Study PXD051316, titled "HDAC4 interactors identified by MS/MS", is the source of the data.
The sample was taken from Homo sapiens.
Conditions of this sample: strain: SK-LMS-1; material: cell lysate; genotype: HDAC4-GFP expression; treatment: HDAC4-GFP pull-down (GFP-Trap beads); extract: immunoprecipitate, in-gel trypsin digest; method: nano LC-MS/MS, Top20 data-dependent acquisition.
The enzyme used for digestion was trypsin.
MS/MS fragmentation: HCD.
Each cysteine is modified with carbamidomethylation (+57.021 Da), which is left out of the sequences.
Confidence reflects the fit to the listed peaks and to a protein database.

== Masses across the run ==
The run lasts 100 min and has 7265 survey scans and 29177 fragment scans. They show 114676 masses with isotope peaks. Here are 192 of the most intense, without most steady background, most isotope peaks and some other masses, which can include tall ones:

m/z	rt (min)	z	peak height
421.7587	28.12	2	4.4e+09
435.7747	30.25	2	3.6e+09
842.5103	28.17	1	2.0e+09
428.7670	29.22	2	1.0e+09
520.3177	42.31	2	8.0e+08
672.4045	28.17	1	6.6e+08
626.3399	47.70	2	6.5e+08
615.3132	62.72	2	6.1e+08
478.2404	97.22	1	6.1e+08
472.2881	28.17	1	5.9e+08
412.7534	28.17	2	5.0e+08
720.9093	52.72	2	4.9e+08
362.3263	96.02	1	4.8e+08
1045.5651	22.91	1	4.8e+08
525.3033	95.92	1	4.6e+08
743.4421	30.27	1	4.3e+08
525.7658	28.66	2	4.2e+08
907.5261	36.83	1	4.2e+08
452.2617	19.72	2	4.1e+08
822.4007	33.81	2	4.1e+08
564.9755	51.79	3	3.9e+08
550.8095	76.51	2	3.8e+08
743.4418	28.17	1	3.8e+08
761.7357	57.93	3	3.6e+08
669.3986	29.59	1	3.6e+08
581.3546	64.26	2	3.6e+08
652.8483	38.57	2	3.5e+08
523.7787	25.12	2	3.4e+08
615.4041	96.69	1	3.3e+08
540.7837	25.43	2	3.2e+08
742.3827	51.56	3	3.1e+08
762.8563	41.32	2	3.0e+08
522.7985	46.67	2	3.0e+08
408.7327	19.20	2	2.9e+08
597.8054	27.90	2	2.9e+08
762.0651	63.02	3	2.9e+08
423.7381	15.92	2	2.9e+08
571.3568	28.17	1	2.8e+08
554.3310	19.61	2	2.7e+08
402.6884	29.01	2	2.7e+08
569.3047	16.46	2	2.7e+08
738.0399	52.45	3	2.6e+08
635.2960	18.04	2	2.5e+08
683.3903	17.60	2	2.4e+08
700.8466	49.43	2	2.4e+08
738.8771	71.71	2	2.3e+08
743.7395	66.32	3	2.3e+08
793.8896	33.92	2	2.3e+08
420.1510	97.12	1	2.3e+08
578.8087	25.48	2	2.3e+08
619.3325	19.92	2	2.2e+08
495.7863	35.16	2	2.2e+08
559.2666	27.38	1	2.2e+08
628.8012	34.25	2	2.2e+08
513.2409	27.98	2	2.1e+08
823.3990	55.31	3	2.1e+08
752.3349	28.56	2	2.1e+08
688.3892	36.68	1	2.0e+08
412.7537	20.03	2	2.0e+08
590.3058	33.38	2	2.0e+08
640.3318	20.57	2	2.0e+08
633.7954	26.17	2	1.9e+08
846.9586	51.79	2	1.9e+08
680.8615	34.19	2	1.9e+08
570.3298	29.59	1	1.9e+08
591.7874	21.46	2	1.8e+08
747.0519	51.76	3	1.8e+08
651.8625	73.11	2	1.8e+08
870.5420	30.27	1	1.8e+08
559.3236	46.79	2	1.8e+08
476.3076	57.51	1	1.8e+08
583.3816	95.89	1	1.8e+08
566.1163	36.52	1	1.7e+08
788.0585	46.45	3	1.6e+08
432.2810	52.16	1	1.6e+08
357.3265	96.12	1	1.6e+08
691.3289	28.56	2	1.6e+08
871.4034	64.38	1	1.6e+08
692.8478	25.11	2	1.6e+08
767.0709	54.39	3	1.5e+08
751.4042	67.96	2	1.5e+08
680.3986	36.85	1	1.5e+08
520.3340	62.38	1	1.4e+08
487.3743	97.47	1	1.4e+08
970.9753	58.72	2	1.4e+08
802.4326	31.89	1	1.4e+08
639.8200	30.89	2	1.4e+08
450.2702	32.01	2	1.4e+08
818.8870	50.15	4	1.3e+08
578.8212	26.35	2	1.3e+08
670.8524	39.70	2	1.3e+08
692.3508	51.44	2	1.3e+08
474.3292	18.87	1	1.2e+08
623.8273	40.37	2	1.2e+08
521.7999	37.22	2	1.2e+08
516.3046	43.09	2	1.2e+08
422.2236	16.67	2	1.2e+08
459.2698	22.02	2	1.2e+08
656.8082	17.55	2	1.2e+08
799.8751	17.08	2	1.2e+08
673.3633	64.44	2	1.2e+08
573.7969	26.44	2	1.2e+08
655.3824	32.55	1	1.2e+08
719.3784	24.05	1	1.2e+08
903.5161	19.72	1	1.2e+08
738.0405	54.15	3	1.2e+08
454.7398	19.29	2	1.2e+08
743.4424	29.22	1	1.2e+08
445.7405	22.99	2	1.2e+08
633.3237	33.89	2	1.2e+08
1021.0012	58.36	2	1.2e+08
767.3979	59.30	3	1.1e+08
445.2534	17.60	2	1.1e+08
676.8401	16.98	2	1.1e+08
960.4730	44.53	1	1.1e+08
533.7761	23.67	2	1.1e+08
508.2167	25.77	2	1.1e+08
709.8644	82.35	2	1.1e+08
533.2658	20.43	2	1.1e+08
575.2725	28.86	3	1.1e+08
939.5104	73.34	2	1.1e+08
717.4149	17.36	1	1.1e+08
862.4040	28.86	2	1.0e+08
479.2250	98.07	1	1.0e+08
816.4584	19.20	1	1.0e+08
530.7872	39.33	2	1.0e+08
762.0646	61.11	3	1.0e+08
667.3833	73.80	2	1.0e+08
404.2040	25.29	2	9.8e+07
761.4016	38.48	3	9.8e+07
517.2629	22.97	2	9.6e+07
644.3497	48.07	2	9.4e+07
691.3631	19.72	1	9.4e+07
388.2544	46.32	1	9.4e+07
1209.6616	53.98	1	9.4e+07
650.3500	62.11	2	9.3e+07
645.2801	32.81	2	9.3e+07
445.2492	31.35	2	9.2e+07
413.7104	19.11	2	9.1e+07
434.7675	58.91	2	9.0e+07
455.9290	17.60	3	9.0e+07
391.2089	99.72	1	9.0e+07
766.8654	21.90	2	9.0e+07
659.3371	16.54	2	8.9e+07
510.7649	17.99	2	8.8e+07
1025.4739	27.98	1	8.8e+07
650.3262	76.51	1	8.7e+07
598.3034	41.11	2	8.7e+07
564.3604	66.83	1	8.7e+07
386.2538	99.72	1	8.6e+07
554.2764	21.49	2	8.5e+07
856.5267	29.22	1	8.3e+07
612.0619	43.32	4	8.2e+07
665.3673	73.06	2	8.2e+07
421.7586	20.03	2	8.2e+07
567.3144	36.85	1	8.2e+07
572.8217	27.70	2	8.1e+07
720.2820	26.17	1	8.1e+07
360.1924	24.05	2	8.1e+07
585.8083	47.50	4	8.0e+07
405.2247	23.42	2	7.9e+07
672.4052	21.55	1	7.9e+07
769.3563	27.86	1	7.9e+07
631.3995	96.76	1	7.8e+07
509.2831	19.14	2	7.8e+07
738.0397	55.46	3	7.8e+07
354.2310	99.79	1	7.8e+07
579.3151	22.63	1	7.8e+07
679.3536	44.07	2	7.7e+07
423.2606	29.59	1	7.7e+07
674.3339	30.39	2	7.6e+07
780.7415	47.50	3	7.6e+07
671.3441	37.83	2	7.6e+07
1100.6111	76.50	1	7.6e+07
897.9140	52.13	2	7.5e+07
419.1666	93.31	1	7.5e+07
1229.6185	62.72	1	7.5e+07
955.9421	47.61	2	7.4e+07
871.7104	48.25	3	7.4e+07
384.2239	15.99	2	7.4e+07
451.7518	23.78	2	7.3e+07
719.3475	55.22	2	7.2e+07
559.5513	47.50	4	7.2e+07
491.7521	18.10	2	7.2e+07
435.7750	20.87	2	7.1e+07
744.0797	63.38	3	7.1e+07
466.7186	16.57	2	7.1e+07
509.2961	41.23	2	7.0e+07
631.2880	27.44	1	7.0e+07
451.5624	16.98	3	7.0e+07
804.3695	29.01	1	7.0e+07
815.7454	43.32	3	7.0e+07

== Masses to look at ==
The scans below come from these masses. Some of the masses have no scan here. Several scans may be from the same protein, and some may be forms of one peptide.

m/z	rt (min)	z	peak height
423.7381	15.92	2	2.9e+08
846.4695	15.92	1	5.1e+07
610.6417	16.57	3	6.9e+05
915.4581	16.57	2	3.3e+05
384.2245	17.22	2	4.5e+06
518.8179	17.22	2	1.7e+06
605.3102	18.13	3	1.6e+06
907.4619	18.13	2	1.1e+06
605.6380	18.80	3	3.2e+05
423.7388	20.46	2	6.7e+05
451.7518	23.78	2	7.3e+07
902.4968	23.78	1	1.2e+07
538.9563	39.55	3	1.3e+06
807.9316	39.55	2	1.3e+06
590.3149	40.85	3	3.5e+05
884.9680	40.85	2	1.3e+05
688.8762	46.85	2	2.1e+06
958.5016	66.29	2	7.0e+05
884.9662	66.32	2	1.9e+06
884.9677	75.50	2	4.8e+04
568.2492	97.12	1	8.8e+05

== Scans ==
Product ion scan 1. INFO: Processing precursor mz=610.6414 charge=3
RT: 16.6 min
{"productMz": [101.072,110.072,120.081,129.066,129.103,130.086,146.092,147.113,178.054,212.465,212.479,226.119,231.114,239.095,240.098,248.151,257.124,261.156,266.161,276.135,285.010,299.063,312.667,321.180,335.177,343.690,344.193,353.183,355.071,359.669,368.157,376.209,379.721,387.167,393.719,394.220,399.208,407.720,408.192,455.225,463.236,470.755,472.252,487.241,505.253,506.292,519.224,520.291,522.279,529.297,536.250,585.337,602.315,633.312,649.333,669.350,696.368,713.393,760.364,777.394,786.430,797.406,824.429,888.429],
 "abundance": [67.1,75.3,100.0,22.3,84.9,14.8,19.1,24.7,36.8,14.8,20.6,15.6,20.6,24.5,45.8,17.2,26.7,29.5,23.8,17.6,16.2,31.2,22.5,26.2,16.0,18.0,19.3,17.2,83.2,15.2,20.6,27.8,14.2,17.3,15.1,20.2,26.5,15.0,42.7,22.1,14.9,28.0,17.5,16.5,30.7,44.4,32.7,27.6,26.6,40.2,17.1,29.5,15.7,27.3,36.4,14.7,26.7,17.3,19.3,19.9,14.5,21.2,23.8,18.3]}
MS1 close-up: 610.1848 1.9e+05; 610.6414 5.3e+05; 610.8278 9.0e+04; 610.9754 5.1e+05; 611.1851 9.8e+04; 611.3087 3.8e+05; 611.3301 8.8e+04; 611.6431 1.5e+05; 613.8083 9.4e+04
Top hit: HKQQFQQQQLQM(+15.99)NK
Chance of being right: 99%
From: Histone deacetylase 4 (HDAC4, P56524)
Labelled peaks: y1 147.113 | y2 261.156 | y3 408.192 | y4 536.250 | y5 649.333 | y6 777.394 | b2 266.161 | b3 394.220 | b4 522.279 | b5 669.350 | b5(2+) 335.177 | b6 797.406 | b6(2+) 399.208 | b7(2+) 463.236 | y1-H2O 129.103 | y1-NH3 130.086 | y3-CH4SO 344.193 | y4-CH4SO 472.252 | y4-NH3 519.224 | y5-CH4SO 585.337 | y6-CH4SO 713.393 | y6-NH3 760.364 | y7-NH3 888.429 | b2-H2O 248.151 | b3-H2O 376.209 | b4-NH3 505.253 | Imm-Q 101.072 | Imm-H 110.072 | Imm-F 120.081

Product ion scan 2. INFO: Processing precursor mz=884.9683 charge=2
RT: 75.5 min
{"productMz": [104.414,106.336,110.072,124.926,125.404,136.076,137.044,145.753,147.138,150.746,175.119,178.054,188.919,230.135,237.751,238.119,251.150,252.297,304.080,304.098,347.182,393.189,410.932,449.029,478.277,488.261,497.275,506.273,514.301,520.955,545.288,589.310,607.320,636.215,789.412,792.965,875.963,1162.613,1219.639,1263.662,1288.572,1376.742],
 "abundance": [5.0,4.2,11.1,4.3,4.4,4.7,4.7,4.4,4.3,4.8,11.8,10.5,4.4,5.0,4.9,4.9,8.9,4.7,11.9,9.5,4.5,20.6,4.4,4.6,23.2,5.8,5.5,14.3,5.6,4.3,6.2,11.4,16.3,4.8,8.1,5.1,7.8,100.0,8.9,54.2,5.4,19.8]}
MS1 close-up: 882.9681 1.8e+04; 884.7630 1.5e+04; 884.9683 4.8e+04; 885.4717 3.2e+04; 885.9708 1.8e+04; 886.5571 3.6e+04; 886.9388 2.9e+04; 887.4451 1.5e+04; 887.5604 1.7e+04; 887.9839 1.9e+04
Top hit: PGTHLTPYLSTSPLER
Chance of being right: 90%
From: Histone deacetylase 4 (HDAC4, P56524)
Labelled peaks: y1 175.119 | y4 514.301 | y7 789.412 | y10 1162.613 | y11 1263.662 | y12 1376.742 | b4 393.189 | b5 506.273 | b6 607.320 | y4-NH3 497.275 | b3-H2O 238.119 | b5-H2O 488.261 | b6-H2O 589.310 | a5 478.277 | p-H2O(2+) 875.963 | int HL 251.150 | Imm-H 110.072 | Imm-Y 136.076

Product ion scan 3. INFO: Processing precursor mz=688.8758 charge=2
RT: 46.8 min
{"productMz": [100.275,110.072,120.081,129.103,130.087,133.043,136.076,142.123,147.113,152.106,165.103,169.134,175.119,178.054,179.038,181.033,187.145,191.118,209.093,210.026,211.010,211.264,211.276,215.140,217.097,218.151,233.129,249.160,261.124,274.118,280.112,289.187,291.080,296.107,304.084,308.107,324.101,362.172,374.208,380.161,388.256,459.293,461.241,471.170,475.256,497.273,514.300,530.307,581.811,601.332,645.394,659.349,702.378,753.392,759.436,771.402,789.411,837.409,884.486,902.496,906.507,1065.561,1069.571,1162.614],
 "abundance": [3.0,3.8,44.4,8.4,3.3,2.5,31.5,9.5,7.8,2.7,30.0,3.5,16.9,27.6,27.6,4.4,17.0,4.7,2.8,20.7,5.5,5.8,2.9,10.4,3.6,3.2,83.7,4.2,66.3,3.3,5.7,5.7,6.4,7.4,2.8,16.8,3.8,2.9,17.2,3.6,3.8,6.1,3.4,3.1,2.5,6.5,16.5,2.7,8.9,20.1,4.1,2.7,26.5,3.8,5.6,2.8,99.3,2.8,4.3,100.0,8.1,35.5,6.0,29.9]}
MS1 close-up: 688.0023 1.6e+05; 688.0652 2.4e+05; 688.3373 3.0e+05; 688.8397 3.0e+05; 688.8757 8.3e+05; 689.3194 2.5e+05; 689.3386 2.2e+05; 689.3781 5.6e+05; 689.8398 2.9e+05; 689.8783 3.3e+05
Against scan 2, this peptide measures about 392.18 Da lighter. The peaks in common include that scan's y1, y4, y7 and y10. Shifted by that mass: that scan's b6 to 215.140 (b2 here).
Top hit: LTPYLSTSPLER
Chance of being right: 99%
From: Histone deacetylase 4 (HDAC4, P56524)
Labelled peaks: y1 175.119 | y4 514.300 | y5 601.332 | y6 702.378 | y7 789.411 | y8 902.496 | y9 1065.561 | y10 1162.614 | y10(2+) 581.811 | b2 215.140 | b4 475.256 | y4-NH3 497.273 | y7-H2O 771.402 | y8-H2O 884.486 | a2 187.145 | int PY-CO 233.129 | int PY 261.124 | int TPY 362.172 | int PYL 374.208 | int PYLS 461.241 | Imm-Y 136.076

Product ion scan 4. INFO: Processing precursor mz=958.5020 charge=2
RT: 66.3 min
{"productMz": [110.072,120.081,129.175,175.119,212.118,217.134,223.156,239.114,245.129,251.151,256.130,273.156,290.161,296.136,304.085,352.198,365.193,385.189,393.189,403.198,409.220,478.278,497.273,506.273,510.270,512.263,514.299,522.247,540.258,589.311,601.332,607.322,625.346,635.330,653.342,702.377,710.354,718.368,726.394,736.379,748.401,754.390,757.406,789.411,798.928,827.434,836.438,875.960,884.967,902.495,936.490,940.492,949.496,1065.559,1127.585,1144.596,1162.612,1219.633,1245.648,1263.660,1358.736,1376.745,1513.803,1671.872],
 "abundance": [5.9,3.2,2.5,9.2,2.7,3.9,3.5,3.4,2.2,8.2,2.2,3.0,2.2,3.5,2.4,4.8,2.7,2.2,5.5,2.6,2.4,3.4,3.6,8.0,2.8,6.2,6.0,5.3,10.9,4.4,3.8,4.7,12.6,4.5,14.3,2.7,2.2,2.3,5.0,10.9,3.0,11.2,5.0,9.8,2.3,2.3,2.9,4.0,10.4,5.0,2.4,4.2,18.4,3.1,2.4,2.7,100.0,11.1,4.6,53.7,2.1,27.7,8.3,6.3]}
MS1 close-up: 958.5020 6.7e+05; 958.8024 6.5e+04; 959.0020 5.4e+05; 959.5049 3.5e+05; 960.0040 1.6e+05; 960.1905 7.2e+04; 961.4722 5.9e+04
Against scan 2, this peptide measures about 147.07 Da heavier. Recurring here: that scan's y1, y4, y7, y10, y11 and y12. Shifted by that mass: that scan's b4 to 540.258 (b5 here), b5 to 653.342 (b6 here), b6 to 754.390 (b7 here).
Top hit: FPGTHLTPYLSTSPLER
Chance of being right: 99%
From: Histone deacetylase 4 (HDAC4, P56524)
Labelled peaks: y1 175.119 | y4 514.299 | y5 601.332 | y6 702.377 | y7 789.411 | y8 902.495 | y9 1065.559 | y10 1162.612 | y11 1263.660 | y12 1376.745 | y13 1513.803 | y13(2+) 757.406 | y15 1671.872 | y15(2+) 836.438 | y16(2+) 884.967 | b2 245.129 | b4 403.198 | b5 540.258 | b6 653.342 | b7 754.390 | b10 1127.585 | y4-NH3 497.273 | y10-H2O 1144.596 | y11-H2O 1245.648 | y12-H2O 1358.736 | y13-H2O(2+) 748.401 | y14-H2O(2+) 798.928 | y15-H2O(2+) 827.434 | y16-H2O(2+) 875.960 | b4-H2O 385.189 | b5-H2O 522.247 | b6-H2O 635.330 | b7-H2O 736.379 | a2 217.134 | a5 512.263 | a6 625.346 | a7 726.394 | p-H2O(2+) 949.496 | int HL-CO 223.156 | int TH 239.114 | int HL 251.151 | int PGT 256.130 | int GTH 296.136 | int THL 352.198 | int PGTH 393.189 | int GTHL 409.220 | int PGTHL 506.273 | int PGTHLT 607.322 | Imm-H 110.072 | Imm-F 120.081

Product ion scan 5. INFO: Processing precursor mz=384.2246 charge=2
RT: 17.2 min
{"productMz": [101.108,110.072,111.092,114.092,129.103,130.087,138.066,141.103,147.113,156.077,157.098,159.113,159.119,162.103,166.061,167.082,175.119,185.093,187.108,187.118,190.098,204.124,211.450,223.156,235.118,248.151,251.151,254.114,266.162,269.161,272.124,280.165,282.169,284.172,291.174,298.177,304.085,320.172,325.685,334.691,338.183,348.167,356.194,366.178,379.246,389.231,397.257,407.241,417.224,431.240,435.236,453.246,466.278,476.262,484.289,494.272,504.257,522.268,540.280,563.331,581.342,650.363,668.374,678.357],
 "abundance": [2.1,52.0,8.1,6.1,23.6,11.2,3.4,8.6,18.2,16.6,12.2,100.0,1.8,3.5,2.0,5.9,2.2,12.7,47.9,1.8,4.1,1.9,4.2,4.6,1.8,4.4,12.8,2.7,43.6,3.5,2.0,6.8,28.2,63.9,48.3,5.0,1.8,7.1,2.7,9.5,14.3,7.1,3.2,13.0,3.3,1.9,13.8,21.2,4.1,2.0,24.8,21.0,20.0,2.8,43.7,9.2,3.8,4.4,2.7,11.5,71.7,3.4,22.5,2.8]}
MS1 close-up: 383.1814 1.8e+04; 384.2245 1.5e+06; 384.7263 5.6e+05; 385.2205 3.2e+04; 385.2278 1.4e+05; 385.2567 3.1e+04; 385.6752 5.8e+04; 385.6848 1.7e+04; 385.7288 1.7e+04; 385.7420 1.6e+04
Top hit: VSPSIHK
Chance of being right: 99%
From: Histone deacetylase 4 (HDAC4, P56524)
Labelled peaks: y1 147.113 | y2 284.172 | y3 397.257 | y4 484.289 | y5 581.342 | y5(2+) 291.174 | y6 668.374 | y6(2+) 334.691 | b2 187.108 | y1-H2O 129.103 | y1-NH3 130.087 | y2-H2O 266.162 | y3-H2O 379.246 | y4-H2O 466.278 | y5-H2O 563.331 | y5-H2O(2+) 282.169 | y6-H2O 650.363 | y6-H2O(2+) 325.685 | a2 159.113 | int SP-CO 157.098 | int SP-H2O 167.082 | int SP 185.093 | int IH-CO 223.156 | int IH 251.151 | int SPS-H2O 254.114 | int SPS 272.124 | int PSI-H2O 280.165 | int PSI 298.177 | int SIH-H2O 320.172 | int SIH 338.183 | int PSIH 435.236 | Imm-K 101.108 | Imm-H 110.072

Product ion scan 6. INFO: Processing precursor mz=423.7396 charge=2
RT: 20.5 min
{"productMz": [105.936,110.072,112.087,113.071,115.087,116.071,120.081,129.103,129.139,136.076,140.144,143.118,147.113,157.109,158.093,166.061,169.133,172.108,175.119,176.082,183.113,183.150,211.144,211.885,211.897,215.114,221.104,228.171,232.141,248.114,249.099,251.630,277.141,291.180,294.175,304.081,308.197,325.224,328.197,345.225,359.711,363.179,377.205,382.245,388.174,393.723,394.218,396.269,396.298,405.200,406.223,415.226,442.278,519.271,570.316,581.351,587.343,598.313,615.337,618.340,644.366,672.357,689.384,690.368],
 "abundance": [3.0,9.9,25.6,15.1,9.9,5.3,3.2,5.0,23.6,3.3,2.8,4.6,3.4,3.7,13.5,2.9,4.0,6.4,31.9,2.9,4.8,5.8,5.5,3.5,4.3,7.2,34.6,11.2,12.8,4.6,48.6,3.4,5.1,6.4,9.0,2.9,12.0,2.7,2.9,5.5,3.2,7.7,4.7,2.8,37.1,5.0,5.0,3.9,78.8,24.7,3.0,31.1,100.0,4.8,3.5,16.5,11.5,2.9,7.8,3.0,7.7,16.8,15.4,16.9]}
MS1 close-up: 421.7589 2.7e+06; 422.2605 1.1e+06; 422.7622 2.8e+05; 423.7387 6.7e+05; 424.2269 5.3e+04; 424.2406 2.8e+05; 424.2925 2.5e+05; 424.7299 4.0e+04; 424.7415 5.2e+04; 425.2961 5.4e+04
Top hit: (-17.03)-QHRPLGR
Chance of being right: 95%
From: Histone deacetylase 4 (HDAC4, P56524)
Labelled peaks: y1 175.119 | y2 232.141 | y3 345.225 | y4 442.278 | b2 249.099 | b3 405.200 | b4(2+) 251.630 | b5 615.337 | b6 672.357 | y1-H2O 157.109 | y1-NH3 158.093 | y2-NH3 215.114 | y3-NH3 328.197 | y5-NH3 581.351 | y5-NH3(2+) 291.180 | y6-NH3(2+) 359.711 | b3-NH3 388.174 | b5-NH3 598.313 | a2 221.104 | a3 377.205 | a5 587.343 | a6 644.366 | p-NH3(2+) 415.226 | int PL-CO 183.150 | int PL 211.144 | Imm-H 110.072 | Imm-R-NH3 112.087

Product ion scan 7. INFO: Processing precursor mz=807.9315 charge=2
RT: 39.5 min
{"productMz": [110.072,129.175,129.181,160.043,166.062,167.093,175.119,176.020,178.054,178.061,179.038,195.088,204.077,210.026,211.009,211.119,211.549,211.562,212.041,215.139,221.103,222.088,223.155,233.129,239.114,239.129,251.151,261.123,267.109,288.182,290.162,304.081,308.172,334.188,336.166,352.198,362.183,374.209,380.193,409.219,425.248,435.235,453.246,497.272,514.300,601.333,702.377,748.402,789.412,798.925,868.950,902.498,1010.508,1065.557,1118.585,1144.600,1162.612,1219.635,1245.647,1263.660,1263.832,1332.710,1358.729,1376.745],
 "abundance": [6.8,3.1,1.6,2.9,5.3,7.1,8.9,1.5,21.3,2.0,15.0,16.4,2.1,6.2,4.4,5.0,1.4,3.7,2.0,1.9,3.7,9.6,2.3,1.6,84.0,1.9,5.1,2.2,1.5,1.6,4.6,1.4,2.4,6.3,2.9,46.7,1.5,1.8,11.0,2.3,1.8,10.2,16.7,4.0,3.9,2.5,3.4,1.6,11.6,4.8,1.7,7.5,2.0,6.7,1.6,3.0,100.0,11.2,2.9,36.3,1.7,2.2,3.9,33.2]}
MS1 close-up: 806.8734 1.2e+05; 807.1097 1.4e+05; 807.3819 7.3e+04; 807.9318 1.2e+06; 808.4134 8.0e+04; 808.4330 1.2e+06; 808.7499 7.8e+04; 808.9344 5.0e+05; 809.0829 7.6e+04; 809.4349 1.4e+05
Compared with scan 2, this peptide measures about 154.07 Da lighter. The peaks in common include that scan's y1, y4, y7, y10, y11 and y12. Moved by the same mass: that scan's b4 to 239.114 (b2 here), b5 to 352.198 (b3 here), b6 to 453.246 (b4 here).
Top hit: THLTPYLSTSPLER
Chance of being right: 99%
From: Histone deacetylase 4 (HDAC4, P56524)
Labelled peaks: y1 175.119 | y4 514.300 | y5 601.333 | y6 702.377 | y7 789.412 | y8 902.498 | y9 1065.557 | y10 1162.612 | y11 1263.660 | y12 1376.745 | b2 239.114 | b3 352.198 | b4 453.246 | y4-NH3 497.272 | y10-H2O 1144.600 | y11-H2O 1245.647 | y12-H2O 1358.729 | y13-H2O(2+) 748.402 | b2-H2O 221.103 | b3-H2O 334.188 | b4-H2O 435.235 | a2 211.119 | p-H2O(2+) 798.925 | int LT 215.139 | int HL-CO 223.155 | int PY-CO 233.129 | int HL 251.151 | int PY 261.123 | int PYL 374.209 | Imm-H 110.072

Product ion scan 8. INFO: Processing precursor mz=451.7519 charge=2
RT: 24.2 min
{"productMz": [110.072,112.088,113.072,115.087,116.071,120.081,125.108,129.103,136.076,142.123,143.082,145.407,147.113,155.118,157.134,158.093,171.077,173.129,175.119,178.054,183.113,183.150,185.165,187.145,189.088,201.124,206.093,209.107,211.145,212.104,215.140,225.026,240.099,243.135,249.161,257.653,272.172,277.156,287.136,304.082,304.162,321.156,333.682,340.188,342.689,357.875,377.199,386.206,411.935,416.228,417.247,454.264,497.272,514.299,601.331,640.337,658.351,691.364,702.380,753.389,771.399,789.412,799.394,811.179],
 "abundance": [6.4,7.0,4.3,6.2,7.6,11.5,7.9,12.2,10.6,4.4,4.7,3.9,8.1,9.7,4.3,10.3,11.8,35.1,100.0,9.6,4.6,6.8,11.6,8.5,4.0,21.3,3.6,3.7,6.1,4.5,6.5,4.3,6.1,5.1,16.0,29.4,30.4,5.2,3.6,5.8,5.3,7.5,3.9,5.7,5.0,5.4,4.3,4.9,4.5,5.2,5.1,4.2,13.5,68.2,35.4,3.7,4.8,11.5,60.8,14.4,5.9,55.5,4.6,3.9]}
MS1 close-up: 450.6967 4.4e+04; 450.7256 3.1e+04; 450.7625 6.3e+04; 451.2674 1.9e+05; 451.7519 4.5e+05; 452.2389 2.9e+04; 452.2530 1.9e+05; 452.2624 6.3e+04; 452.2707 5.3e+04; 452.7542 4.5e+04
Against scan 3, the neutral mass is about 474.25 Da lighter. The peaks in common include that scan's y1, y4, y5, y6 and y7.
Top hit: LSTSPLER
Chance of being right: 99%
From: Histone deacetylase 4 (HDAC4, P56524)
Labelled peaks: y1 175.119 | y2 304.162 | y3 417.247 | y4 514.299 | y4(2+) 257.653 | y5 601.331 | y6 702.380 | y7 789.412 | b2 201.124 | y1-NH3 158.093 | y2-NH3 287.136 | y4-NH3 497.272 | y6-H2O(2+) 342.689 | y7-H2O 771.399 | y7-H2O(2+) 386.206 | b2-H2O 183.113 | a2 173.129 | int ST-H2O 171.077 | int PL-CO 183.150 | int ST 189.088 | int PL 211.145 | int LE-CO 215.140 | int LE 243.135 | int PLE 340.188 | Imm-R-NH3 112.088

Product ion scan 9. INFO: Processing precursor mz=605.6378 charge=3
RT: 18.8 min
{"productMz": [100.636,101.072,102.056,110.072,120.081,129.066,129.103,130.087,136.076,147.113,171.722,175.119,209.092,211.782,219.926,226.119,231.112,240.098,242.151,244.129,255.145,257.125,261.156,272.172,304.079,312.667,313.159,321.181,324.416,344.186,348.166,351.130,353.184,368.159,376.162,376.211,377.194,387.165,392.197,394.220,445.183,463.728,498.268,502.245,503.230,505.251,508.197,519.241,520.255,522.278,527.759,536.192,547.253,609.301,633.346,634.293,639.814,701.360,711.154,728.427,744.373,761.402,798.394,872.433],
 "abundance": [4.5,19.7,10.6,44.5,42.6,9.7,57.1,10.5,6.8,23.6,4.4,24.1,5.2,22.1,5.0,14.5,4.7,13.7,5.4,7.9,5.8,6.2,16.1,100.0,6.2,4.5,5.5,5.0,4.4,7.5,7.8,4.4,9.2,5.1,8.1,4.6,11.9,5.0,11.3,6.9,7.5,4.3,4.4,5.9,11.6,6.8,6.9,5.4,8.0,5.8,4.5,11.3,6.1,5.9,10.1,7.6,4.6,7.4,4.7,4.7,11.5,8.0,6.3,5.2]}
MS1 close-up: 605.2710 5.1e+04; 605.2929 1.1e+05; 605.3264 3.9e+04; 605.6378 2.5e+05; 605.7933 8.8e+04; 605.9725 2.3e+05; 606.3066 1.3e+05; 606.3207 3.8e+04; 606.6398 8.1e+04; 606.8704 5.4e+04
Compared with scan 1, the neutral mass is about 15.01 Da lighter. The peaks in common include scan 1's b3, b4, y1 and y2.
Top hit: HKQQFQ(+0.98)QQQLQMNK
Chance of being right: 80%
Alternatives: HKQQFQQ(+0.98)QQLQMNK - 10%; HKQQ(+0.98)FQQQQLQMNK - 5%
The fragments leave the site open.
From: Histone deacetylase 4 (HDAC4, P56524)
Labelled peaks for the first candidate: y1 147.113 | y2 261.156 | y3 392.197 | y4 520.255 | y5 633.346 | y6 761.402 | b3 394.220 | b4 522.278 | b6 798.394 | b7(2+) 463.728 | b8(2+) 527.759 | y1-H2O 129.103 | y1-NH3 130.087 | y2-NH3 244.129 | y4-H2O 502.245 | y4-NH3 503.230 | y6-NH3 744.373 | y7-NH3 872.433 | b3-H2O 376.211 | b3-NH3 377.194 | b4-NH3 505.251 | b8-NH3(2+) 519.241 | b10-NH3(2+) 639.814 | int QQQL 498.268 | Imm-Q 101.072 | Imm-H 110.072 | Imm-F 120.081

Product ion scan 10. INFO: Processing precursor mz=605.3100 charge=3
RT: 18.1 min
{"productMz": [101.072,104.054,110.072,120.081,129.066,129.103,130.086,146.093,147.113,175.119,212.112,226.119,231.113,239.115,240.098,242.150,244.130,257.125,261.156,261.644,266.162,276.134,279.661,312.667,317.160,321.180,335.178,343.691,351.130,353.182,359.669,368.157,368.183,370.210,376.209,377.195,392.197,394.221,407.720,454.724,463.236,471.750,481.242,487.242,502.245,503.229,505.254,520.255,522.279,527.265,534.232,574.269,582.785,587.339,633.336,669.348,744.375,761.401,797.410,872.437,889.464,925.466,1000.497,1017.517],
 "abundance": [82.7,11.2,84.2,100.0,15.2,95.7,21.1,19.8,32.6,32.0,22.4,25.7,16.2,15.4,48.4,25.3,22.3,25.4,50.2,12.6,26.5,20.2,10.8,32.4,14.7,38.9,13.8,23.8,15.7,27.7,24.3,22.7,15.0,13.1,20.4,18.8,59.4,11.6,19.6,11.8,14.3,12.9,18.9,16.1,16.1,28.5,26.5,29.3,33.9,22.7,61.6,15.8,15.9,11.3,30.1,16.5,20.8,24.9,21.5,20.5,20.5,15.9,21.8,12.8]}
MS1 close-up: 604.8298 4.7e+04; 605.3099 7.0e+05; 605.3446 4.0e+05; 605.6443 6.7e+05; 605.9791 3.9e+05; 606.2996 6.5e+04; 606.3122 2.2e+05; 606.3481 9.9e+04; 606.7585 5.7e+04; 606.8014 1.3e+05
Compared with scan 1, the neutral mass is about 15.99 Da lighter. Shared peaks include scan 1's b3, b4, b5, b5(2+), b6, b7(2+), y1 and y2. Moved by the same mass: scan 1's y3 to 392.197, y4 to 520.255, y5 to 633.336, y6 to 761.401.
Top hit: HKQQFQQQQLQMNK
Chance of being right: 99%
From: Histone deacetylase 4 (HDAC4, P56524)
Labelled peaks: y1 147.113 | y2 261.156 | y3 392.197 | y4 520.255 | y5 633.336 | y6 761.401 | y7 889.464 | y8 1017.517 | b2 266.162 | b3 394.221 | b4 522.279 | b4(2+) 261.644 | b5 669.348 | b5(2+) 335.178 | b6 797.410 | b7 925.466 | b7(2+) 463.236 | b8(2+) 527.265 | y1-H2O 129.103 | y1-NH3 130.086 | y2-NH3 244.130 | y4-H2O 502.245 | y4-NH3 503.229 | y6-NH3 744.375 | y7-NH3 872.437 | y8-NH3 1000.497 | b3-H2O 376.209 | b3-NH3 377.195 | b4-NH3 505.254 | b7-NH3(2+) 454.724 | b9-NH3(2+) 582.785 | int QL 242.150 | int QQ 257.125 | int QF 276.134 | int QQL 370.210 | Imm-Q 101.072 | Imm-M 104.054 | Imm-H 110.072 | Imm-F 120.081

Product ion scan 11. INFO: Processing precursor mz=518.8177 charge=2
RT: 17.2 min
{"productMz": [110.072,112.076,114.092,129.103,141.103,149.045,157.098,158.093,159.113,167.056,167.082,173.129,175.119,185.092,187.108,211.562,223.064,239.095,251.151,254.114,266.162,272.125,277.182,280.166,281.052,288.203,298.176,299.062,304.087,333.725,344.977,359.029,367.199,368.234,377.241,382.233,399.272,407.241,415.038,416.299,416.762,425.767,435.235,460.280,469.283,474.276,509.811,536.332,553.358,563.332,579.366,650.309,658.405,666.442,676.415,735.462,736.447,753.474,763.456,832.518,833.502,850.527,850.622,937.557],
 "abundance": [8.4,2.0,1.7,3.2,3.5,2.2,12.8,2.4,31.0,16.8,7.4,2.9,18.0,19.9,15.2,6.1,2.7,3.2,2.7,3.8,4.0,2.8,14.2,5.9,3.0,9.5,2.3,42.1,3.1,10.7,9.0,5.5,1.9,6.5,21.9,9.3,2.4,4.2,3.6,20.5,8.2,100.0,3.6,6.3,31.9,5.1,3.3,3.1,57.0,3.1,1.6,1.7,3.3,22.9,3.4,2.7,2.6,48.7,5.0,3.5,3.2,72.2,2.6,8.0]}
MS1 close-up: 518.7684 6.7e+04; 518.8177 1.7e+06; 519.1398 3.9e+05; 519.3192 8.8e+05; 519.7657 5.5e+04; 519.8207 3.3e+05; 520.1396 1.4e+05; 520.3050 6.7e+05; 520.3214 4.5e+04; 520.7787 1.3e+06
Against scan 5, this peptide measures about 269.19 Da heavier. Shared peaks include scan 5's b2. Moved by the same mass: scan 5's y1 to 416.299 (y3 here), y2 to 553.358 (y4 here), y3 to 666.442 (y5 here), y4 to 753.474 (y6 here), y5 to 850.527 (y7 here).
Top hit: VSPSIHKLR
Chance of being right: 99%
From: Histone deacetylase 4 (HDAC4, P56524)
Labelled peaks: y1 175.119 | y2 288.203 | y3 416.299 | y4 553.358 | y4(2+) 277.182 | y5 666.442 | y5(2+) 333.725 | y6 753.474 | y6(2+) 377.241 | y7 850.527 | y7(2+) 425.767 | y8 937.557 | y8(2+) 469.283 | b2 187.108 | y1-NH3 158.093 | y3-NH3 399.272 | y4-NH3 536.332 | y6-H2O 735.462 | y6-NH3 736.447 | y6-H2O(2+) 368.234 | y7-H2O 832.518 | y7-NH3 833.502 | y7-H2O(2+) 416.762 | y8-H2O(2+) 460.280 | a2 159.113 | p-H2O(2+) 509.811 | int SP-CO 157.098 | int SP-H2O 167.082 | int SP 185.092 | int IH 251.151 | int SPS-H2O 254.114 | int HK 266.162 | int SPS 272.125 | int PSI-H2O 280.166 | int PSI 298.176 | int PSIH 435.235 | int PSIHK 563.332 | int PSIHKL 676.415 | Imm-H 110.072

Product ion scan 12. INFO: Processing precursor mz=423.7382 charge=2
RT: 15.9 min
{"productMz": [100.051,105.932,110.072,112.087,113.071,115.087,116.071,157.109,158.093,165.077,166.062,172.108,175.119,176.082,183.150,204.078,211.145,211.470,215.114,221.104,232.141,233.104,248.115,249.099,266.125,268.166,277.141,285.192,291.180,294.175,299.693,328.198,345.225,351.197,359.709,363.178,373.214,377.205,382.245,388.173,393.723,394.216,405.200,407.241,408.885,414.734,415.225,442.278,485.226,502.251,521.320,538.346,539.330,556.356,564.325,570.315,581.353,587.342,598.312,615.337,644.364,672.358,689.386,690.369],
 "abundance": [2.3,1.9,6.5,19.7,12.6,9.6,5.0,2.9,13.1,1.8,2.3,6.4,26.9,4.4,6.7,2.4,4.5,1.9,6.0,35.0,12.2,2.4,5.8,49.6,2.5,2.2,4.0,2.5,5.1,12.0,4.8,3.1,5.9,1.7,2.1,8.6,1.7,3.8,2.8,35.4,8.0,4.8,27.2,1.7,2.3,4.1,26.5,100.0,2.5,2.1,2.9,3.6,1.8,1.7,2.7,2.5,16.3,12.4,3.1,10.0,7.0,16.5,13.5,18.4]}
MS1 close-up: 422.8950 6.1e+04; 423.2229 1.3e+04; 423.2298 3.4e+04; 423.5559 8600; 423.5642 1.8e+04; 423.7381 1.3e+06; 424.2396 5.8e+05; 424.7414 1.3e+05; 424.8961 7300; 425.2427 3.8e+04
The same precursor as scan 6, but 5 min earlier. Shared peaks include scan 6's b2, b3, b5, b6, y1, y2, y3 and y4.
Top hit: (-17.03)-QHRPLGR
Chance of being right: 99%
From: Histone deacetylase 4 (HDAC4, P56524)
Labelled peaks: y1 175.119 | y2 232.141 | y3 345.225 | y4 442.278 | y5(2+) 299.693 | b2 249.099 | b3 405.200 | b4 502.251 | b5 615.337 | b6 672.358 | y1-H2O 157.109 | y1-NH3 158.093 | y2-NH3 215.114 | y3-NH3 328.198 | y5-NH3 581.353 | y5-NH3(2+) 291.180 | y6-NH3(2+) 359.709 | b3-NH3 388.173 | b4-NH3 485.226 | b5-NH3 598.312 | a2 221.104 | a3 377.205 | a5 587.342 | a6 644.364 | p-H2O(2+) 414.734 | p-NH3(2+) 415.225 | int PL-CO 183.150 | int PL 211.145 | int PLG 268.166 | Imm-H 110.072 | Imm-R-NH3 112.087

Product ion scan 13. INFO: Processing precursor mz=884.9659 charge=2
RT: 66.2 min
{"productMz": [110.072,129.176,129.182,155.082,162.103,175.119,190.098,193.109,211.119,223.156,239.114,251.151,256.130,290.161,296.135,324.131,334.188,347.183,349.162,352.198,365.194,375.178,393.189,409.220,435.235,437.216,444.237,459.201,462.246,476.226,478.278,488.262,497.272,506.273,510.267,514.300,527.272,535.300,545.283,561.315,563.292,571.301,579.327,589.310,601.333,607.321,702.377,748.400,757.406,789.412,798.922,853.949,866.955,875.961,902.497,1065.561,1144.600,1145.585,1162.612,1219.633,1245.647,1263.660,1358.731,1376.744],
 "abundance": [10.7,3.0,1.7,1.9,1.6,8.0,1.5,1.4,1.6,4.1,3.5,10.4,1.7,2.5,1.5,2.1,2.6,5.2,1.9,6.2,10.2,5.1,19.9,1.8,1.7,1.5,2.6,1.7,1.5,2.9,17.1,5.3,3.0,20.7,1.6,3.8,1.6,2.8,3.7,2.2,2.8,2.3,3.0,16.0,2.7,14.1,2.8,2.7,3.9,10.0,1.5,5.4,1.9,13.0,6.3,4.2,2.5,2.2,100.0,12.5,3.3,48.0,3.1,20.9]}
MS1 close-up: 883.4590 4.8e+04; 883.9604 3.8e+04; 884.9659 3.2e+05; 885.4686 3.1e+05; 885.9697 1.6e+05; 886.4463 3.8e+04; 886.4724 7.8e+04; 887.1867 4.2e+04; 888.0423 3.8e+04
Same precursor as scan 2, but 9 min earlier. Shared peaks include that scan's b5, b6, y1, y4, y7, y10, y11 and y12.
Top hit: PGTHLTPYLSTSPLER
Chance of being right: 99%
From: Histone deacetylase 4 (HDAC4, P56524)
Labelled peaks: y1 175.119 | y4 514.300 | y5 601.333 | y6 702.377 | y7 789.412 | y8 902.497 | y9 1065.561 | y10 1162.612 | y11 1263.660 | y12 1376.744 | y13(2+) 757.406 | b2 155.082 | b3 256.130 | b4 393.189 | b5 506.273 | b6 607.321 | y4-NH3 497.272 | y10-H2O 1144.600 | y10-NH3 1145.585 | y11-H2O 1245.647 | y12-H2O 1358.731 | y13-H2O(2+) 748.400 | y14-H2O(2+) 798.922 | b4-H2O 375.178 | b5-H2O 488.262 | b6-H2O 589.310 | a4 365.194 | a5 478.278 | a6 579.327 | p-H2O(2+) 875.961 | int TH-CO 211.119 | int HL-CO 223.156 | int TH 239.114 | int HL 251.151 | int GTH 296.135 | int THL-H2O 334.188 | int THL 352.198 | int GTHL 409.220 | Imm-H 110.072

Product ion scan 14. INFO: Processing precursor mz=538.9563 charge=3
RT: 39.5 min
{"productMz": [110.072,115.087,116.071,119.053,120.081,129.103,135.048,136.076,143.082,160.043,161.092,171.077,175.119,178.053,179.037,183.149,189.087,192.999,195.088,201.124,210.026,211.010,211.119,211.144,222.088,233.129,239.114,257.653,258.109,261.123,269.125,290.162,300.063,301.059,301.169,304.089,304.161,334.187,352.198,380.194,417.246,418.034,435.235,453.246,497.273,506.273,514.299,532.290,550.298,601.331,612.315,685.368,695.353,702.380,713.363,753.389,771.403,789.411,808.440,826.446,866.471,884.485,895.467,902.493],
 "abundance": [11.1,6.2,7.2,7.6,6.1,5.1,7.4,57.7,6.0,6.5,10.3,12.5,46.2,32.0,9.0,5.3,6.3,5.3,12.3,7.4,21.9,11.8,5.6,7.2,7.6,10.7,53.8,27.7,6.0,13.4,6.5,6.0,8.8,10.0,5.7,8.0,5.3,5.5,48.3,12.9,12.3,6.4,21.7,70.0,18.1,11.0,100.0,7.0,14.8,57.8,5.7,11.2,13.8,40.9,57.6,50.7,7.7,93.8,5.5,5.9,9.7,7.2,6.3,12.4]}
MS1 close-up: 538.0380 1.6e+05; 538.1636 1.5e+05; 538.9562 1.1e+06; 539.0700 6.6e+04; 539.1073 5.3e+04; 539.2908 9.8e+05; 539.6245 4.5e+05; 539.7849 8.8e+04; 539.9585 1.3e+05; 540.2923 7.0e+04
The same neutral mass as scan 7, at another charge and at about the same time. Recurring here: that scan's b3, b4, y1, y4, y5, y6, y7 and y8.
Top hit: THLTPYLSTSPLER
Chance of being right: 99%
From: Histone deacetylase 4 (HDAC4, P56524)
Labelled peaks: y1 175.119 | y2 304.161 | y3 417.246 | y4 514.299 | y4(2+) 257.653 | y5 601.331 | y5(2+) 301.169 | y6 702.380 | y7 789.411 | y8 902.493 | b2 239.114 | b3 352.198 | b4 453.246 | b5 550.298 | b6 713.363 | b7 826.446 | y4-NH3 497.273 | y7-H2O 771.403 | y8-H2O 884.485 | b3-H2O 334.187 | b4-H2O 435.235 | b5-H2O 532.290 | b6-H2O 695.353 | b7-H2O 808.440 | b8-H2O 895.467 | a2 211.119 | a6 685.368 | int ST-CO 161.092 | int ST-H2O 171.077 | int PL-CO 183.149 | int ST 189.087 | int LS 201.124 | int PL 211.144 | int PY-CO 233.129 | int PY 261.123 | Imm-H 110.072 | Imm-Y 136.076

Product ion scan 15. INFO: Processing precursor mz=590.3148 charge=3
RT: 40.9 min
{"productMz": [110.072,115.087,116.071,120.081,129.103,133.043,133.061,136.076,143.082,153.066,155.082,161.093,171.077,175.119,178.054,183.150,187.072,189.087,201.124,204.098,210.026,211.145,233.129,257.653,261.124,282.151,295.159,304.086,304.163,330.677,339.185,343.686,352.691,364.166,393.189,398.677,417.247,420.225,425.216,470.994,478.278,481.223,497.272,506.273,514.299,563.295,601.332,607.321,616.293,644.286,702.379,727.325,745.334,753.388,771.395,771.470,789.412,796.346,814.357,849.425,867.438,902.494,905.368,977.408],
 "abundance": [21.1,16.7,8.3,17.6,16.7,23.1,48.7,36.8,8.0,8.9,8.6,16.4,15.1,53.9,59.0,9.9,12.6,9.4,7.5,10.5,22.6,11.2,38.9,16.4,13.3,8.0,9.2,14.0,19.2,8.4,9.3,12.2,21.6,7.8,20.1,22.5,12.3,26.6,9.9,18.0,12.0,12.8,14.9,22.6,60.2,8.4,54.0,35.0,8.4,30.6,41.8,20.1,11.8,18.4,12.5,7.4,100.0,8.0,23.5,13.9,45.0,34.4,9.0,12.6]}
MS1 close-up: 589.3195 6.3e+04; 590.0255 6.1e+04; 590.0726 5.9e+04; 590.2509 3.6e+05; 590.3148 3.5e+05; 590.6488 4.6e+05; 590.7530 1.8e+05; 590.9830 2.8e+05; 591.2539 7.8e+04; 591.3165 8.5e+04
The same neutral mass as scan 2, at another charge, but 35 min earlier. Recurring here: that scan's b4, b5, b6, y1, y4 and y7.
Top hit: PGTHLTPYLSTSPLER
Chance of being right: 99%
From: Histone deacetylase 4 (HDAC4, P56524)
Labelled peaks: y1 175.119 | y2 304.163 | y3 417.247 | y4 514.299 | y4(2+) 257.653 | y5 601.332 | y6 702.379 | y7 789.412 | y8 902.494 | b2 155.082 | b4 393.189 | b5 506.273 | b6 607.321 | b7(2+) 352.691 | b8 867.438 | y4-NH3 497.272 | y7-H2O 771.395 | b6-H2O(2+) 295.159 | b7-H2O(2+) 343.686 | b8-H2O 849.425 | b8-H2O(2+) 425.216 | a5 478.278 | int ST-CO 161.093 | int ST-H2O 171.077 | int PL-CO 183.150 | int ST 189.087 | int LS 201.124 | int PL 211.145 | int PY-CO 233.129 | int PY 261.124 | Imm-H 110.072 | Imm-Y 136.076

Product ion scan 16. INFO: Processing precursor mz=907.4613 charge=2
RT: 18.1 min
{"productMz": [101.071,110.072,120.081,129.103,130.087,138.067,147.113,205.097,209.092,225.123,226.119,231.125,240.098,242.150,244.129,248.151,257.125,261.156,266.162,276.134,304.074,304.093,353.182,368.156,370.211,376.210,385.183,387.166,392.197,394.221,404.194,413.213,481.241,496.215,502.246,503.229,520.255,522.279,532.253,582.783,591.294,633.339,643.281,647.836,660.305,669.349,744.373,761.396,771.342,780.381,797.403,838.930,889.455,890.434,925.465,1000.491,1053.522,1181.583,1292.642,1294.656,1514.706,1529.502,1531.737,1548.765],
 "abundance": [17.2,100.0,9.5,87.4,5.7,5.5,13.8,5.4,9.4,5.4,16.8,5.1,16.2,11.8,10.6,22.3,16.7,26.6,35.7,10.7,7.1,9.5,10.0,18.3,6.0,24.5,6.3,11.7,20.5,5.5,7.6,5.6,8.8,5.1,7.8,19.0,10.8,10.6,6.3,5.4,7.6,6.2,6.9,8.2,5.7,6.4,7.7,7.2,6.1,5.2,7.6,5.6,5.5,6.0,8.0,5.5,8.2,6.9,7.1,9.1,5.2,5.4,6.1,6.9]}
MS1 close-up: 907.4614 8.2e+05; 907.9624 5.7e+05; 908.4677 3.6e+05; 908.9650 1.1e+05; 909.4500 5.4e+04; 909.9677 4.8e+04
The same neutral mass as scan 10, at another charge and at about the same time. The peaks in common include that scan's b7, y1, y2, y3, y4, y5, y6 and y7.
Top hit: HKQQFQQQQLQMNK
Chance of being right: 99%
From: Histone deacetylase 4 (HDAC4, P56524)
Labelled peaks: y1 147.113 | y2 261.156 | y3 392.197 | y4 520.255 | y5 633.339 | y6 761.396 | y7 889.455 | y10 1292.642 | y12 1548.765 | y13(2+) 838.930 | b2 266.162 | b3 394.221 | b4 522.279 | b5 669.349 | b6 797.403 | b7 925.465 | b8 1053.522 | b9 1181.583 | b9(2+) 591.294 | b10 1294.656 | b10(2+) 647.836 | y1-H2O 129.103 | y1-NH3 130.087 | y2-NH3 244.129 | y4-H2O 502.246 | y4-NH3 503.229 | y6-NH3 744.373 | y8-NH3 1000.491 | y12-NH3 1531.737 | b2-H2O 248.151 | b3-H2O 376.210 | b6-NH3 780.381 | b9-NH3(2+) 582.783 | int QL 242.150 | int QQ 257.125 | int QF 276.134 | int QQL 370.211 | int QQQ 385.183 | int QQF 404.194 | int QQFQ 532.253 | Imm-Q 101.071 | Imm-H 110.072 | Imm-F 120.081

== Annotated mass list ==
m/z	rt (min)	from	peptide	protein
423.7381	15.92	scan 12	(-17.03)-QHRPLGR	HDAC4
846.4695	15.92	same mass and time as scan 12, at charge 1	(-17.03)-QHRPLGR	HDAC4
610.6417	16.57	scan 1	HKQQFQQQQLQM(+15.99)NK	HDAC4
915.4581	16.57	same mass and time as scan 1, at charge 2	HKQQFQQQQLQM(+15.99)NK	HDAC4
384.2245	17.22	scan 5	VSPSIHK	HDAC4
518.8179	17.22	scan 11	VSPSIHKLR	HDAC4
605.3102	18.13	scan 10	HKQQFQQQQLQMNK	HDAC4
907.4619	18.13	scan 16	HKQQFQQQQLQMNK	HDAC4
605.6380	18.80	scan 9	HKQQFQ(+0.98)QQQLQMNK (site uncertain)	HDAC4
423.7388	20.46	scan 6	(-17.03)-QHRPLGR	HDAC4
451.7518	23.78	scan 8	LSTSPLER	HDAC4
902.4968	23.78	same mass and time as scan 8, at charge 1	LSTSPLER	HDAC4
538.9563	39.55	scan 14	THLTPYLSTSPLER	HDAC4
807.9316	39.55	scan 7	THLTPYLSTSPLER	HDAC4
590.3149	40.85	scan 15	PGTHLTPYLSTSPLER	HDAC4
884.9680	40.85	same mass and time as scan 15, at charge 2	PGTHLTPYLSTSPLER	HDAC4
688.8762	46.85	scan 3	LTPYLSTSPLER	HDAC4
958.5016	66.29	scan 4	FPGTHLTPYLSTSPLER	HDAC4
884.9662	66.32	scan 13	PGTHLTPYLSTSPLER	HDAC4
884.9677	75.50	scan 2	PGTHLTPYLSTSPLER	HDAC4
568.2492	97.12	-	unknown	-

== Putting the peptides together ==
- Scans 1, 2, 3, 4, 5, 6, 7, 8, 9, 10, 11, 12, 13, 14, 15 and 16: 9 peptides of Histone deacetylase 4 (HDAC4, P56524). These scans cover residues 388-404, 449-464 and 493-506 of its 1084 residues.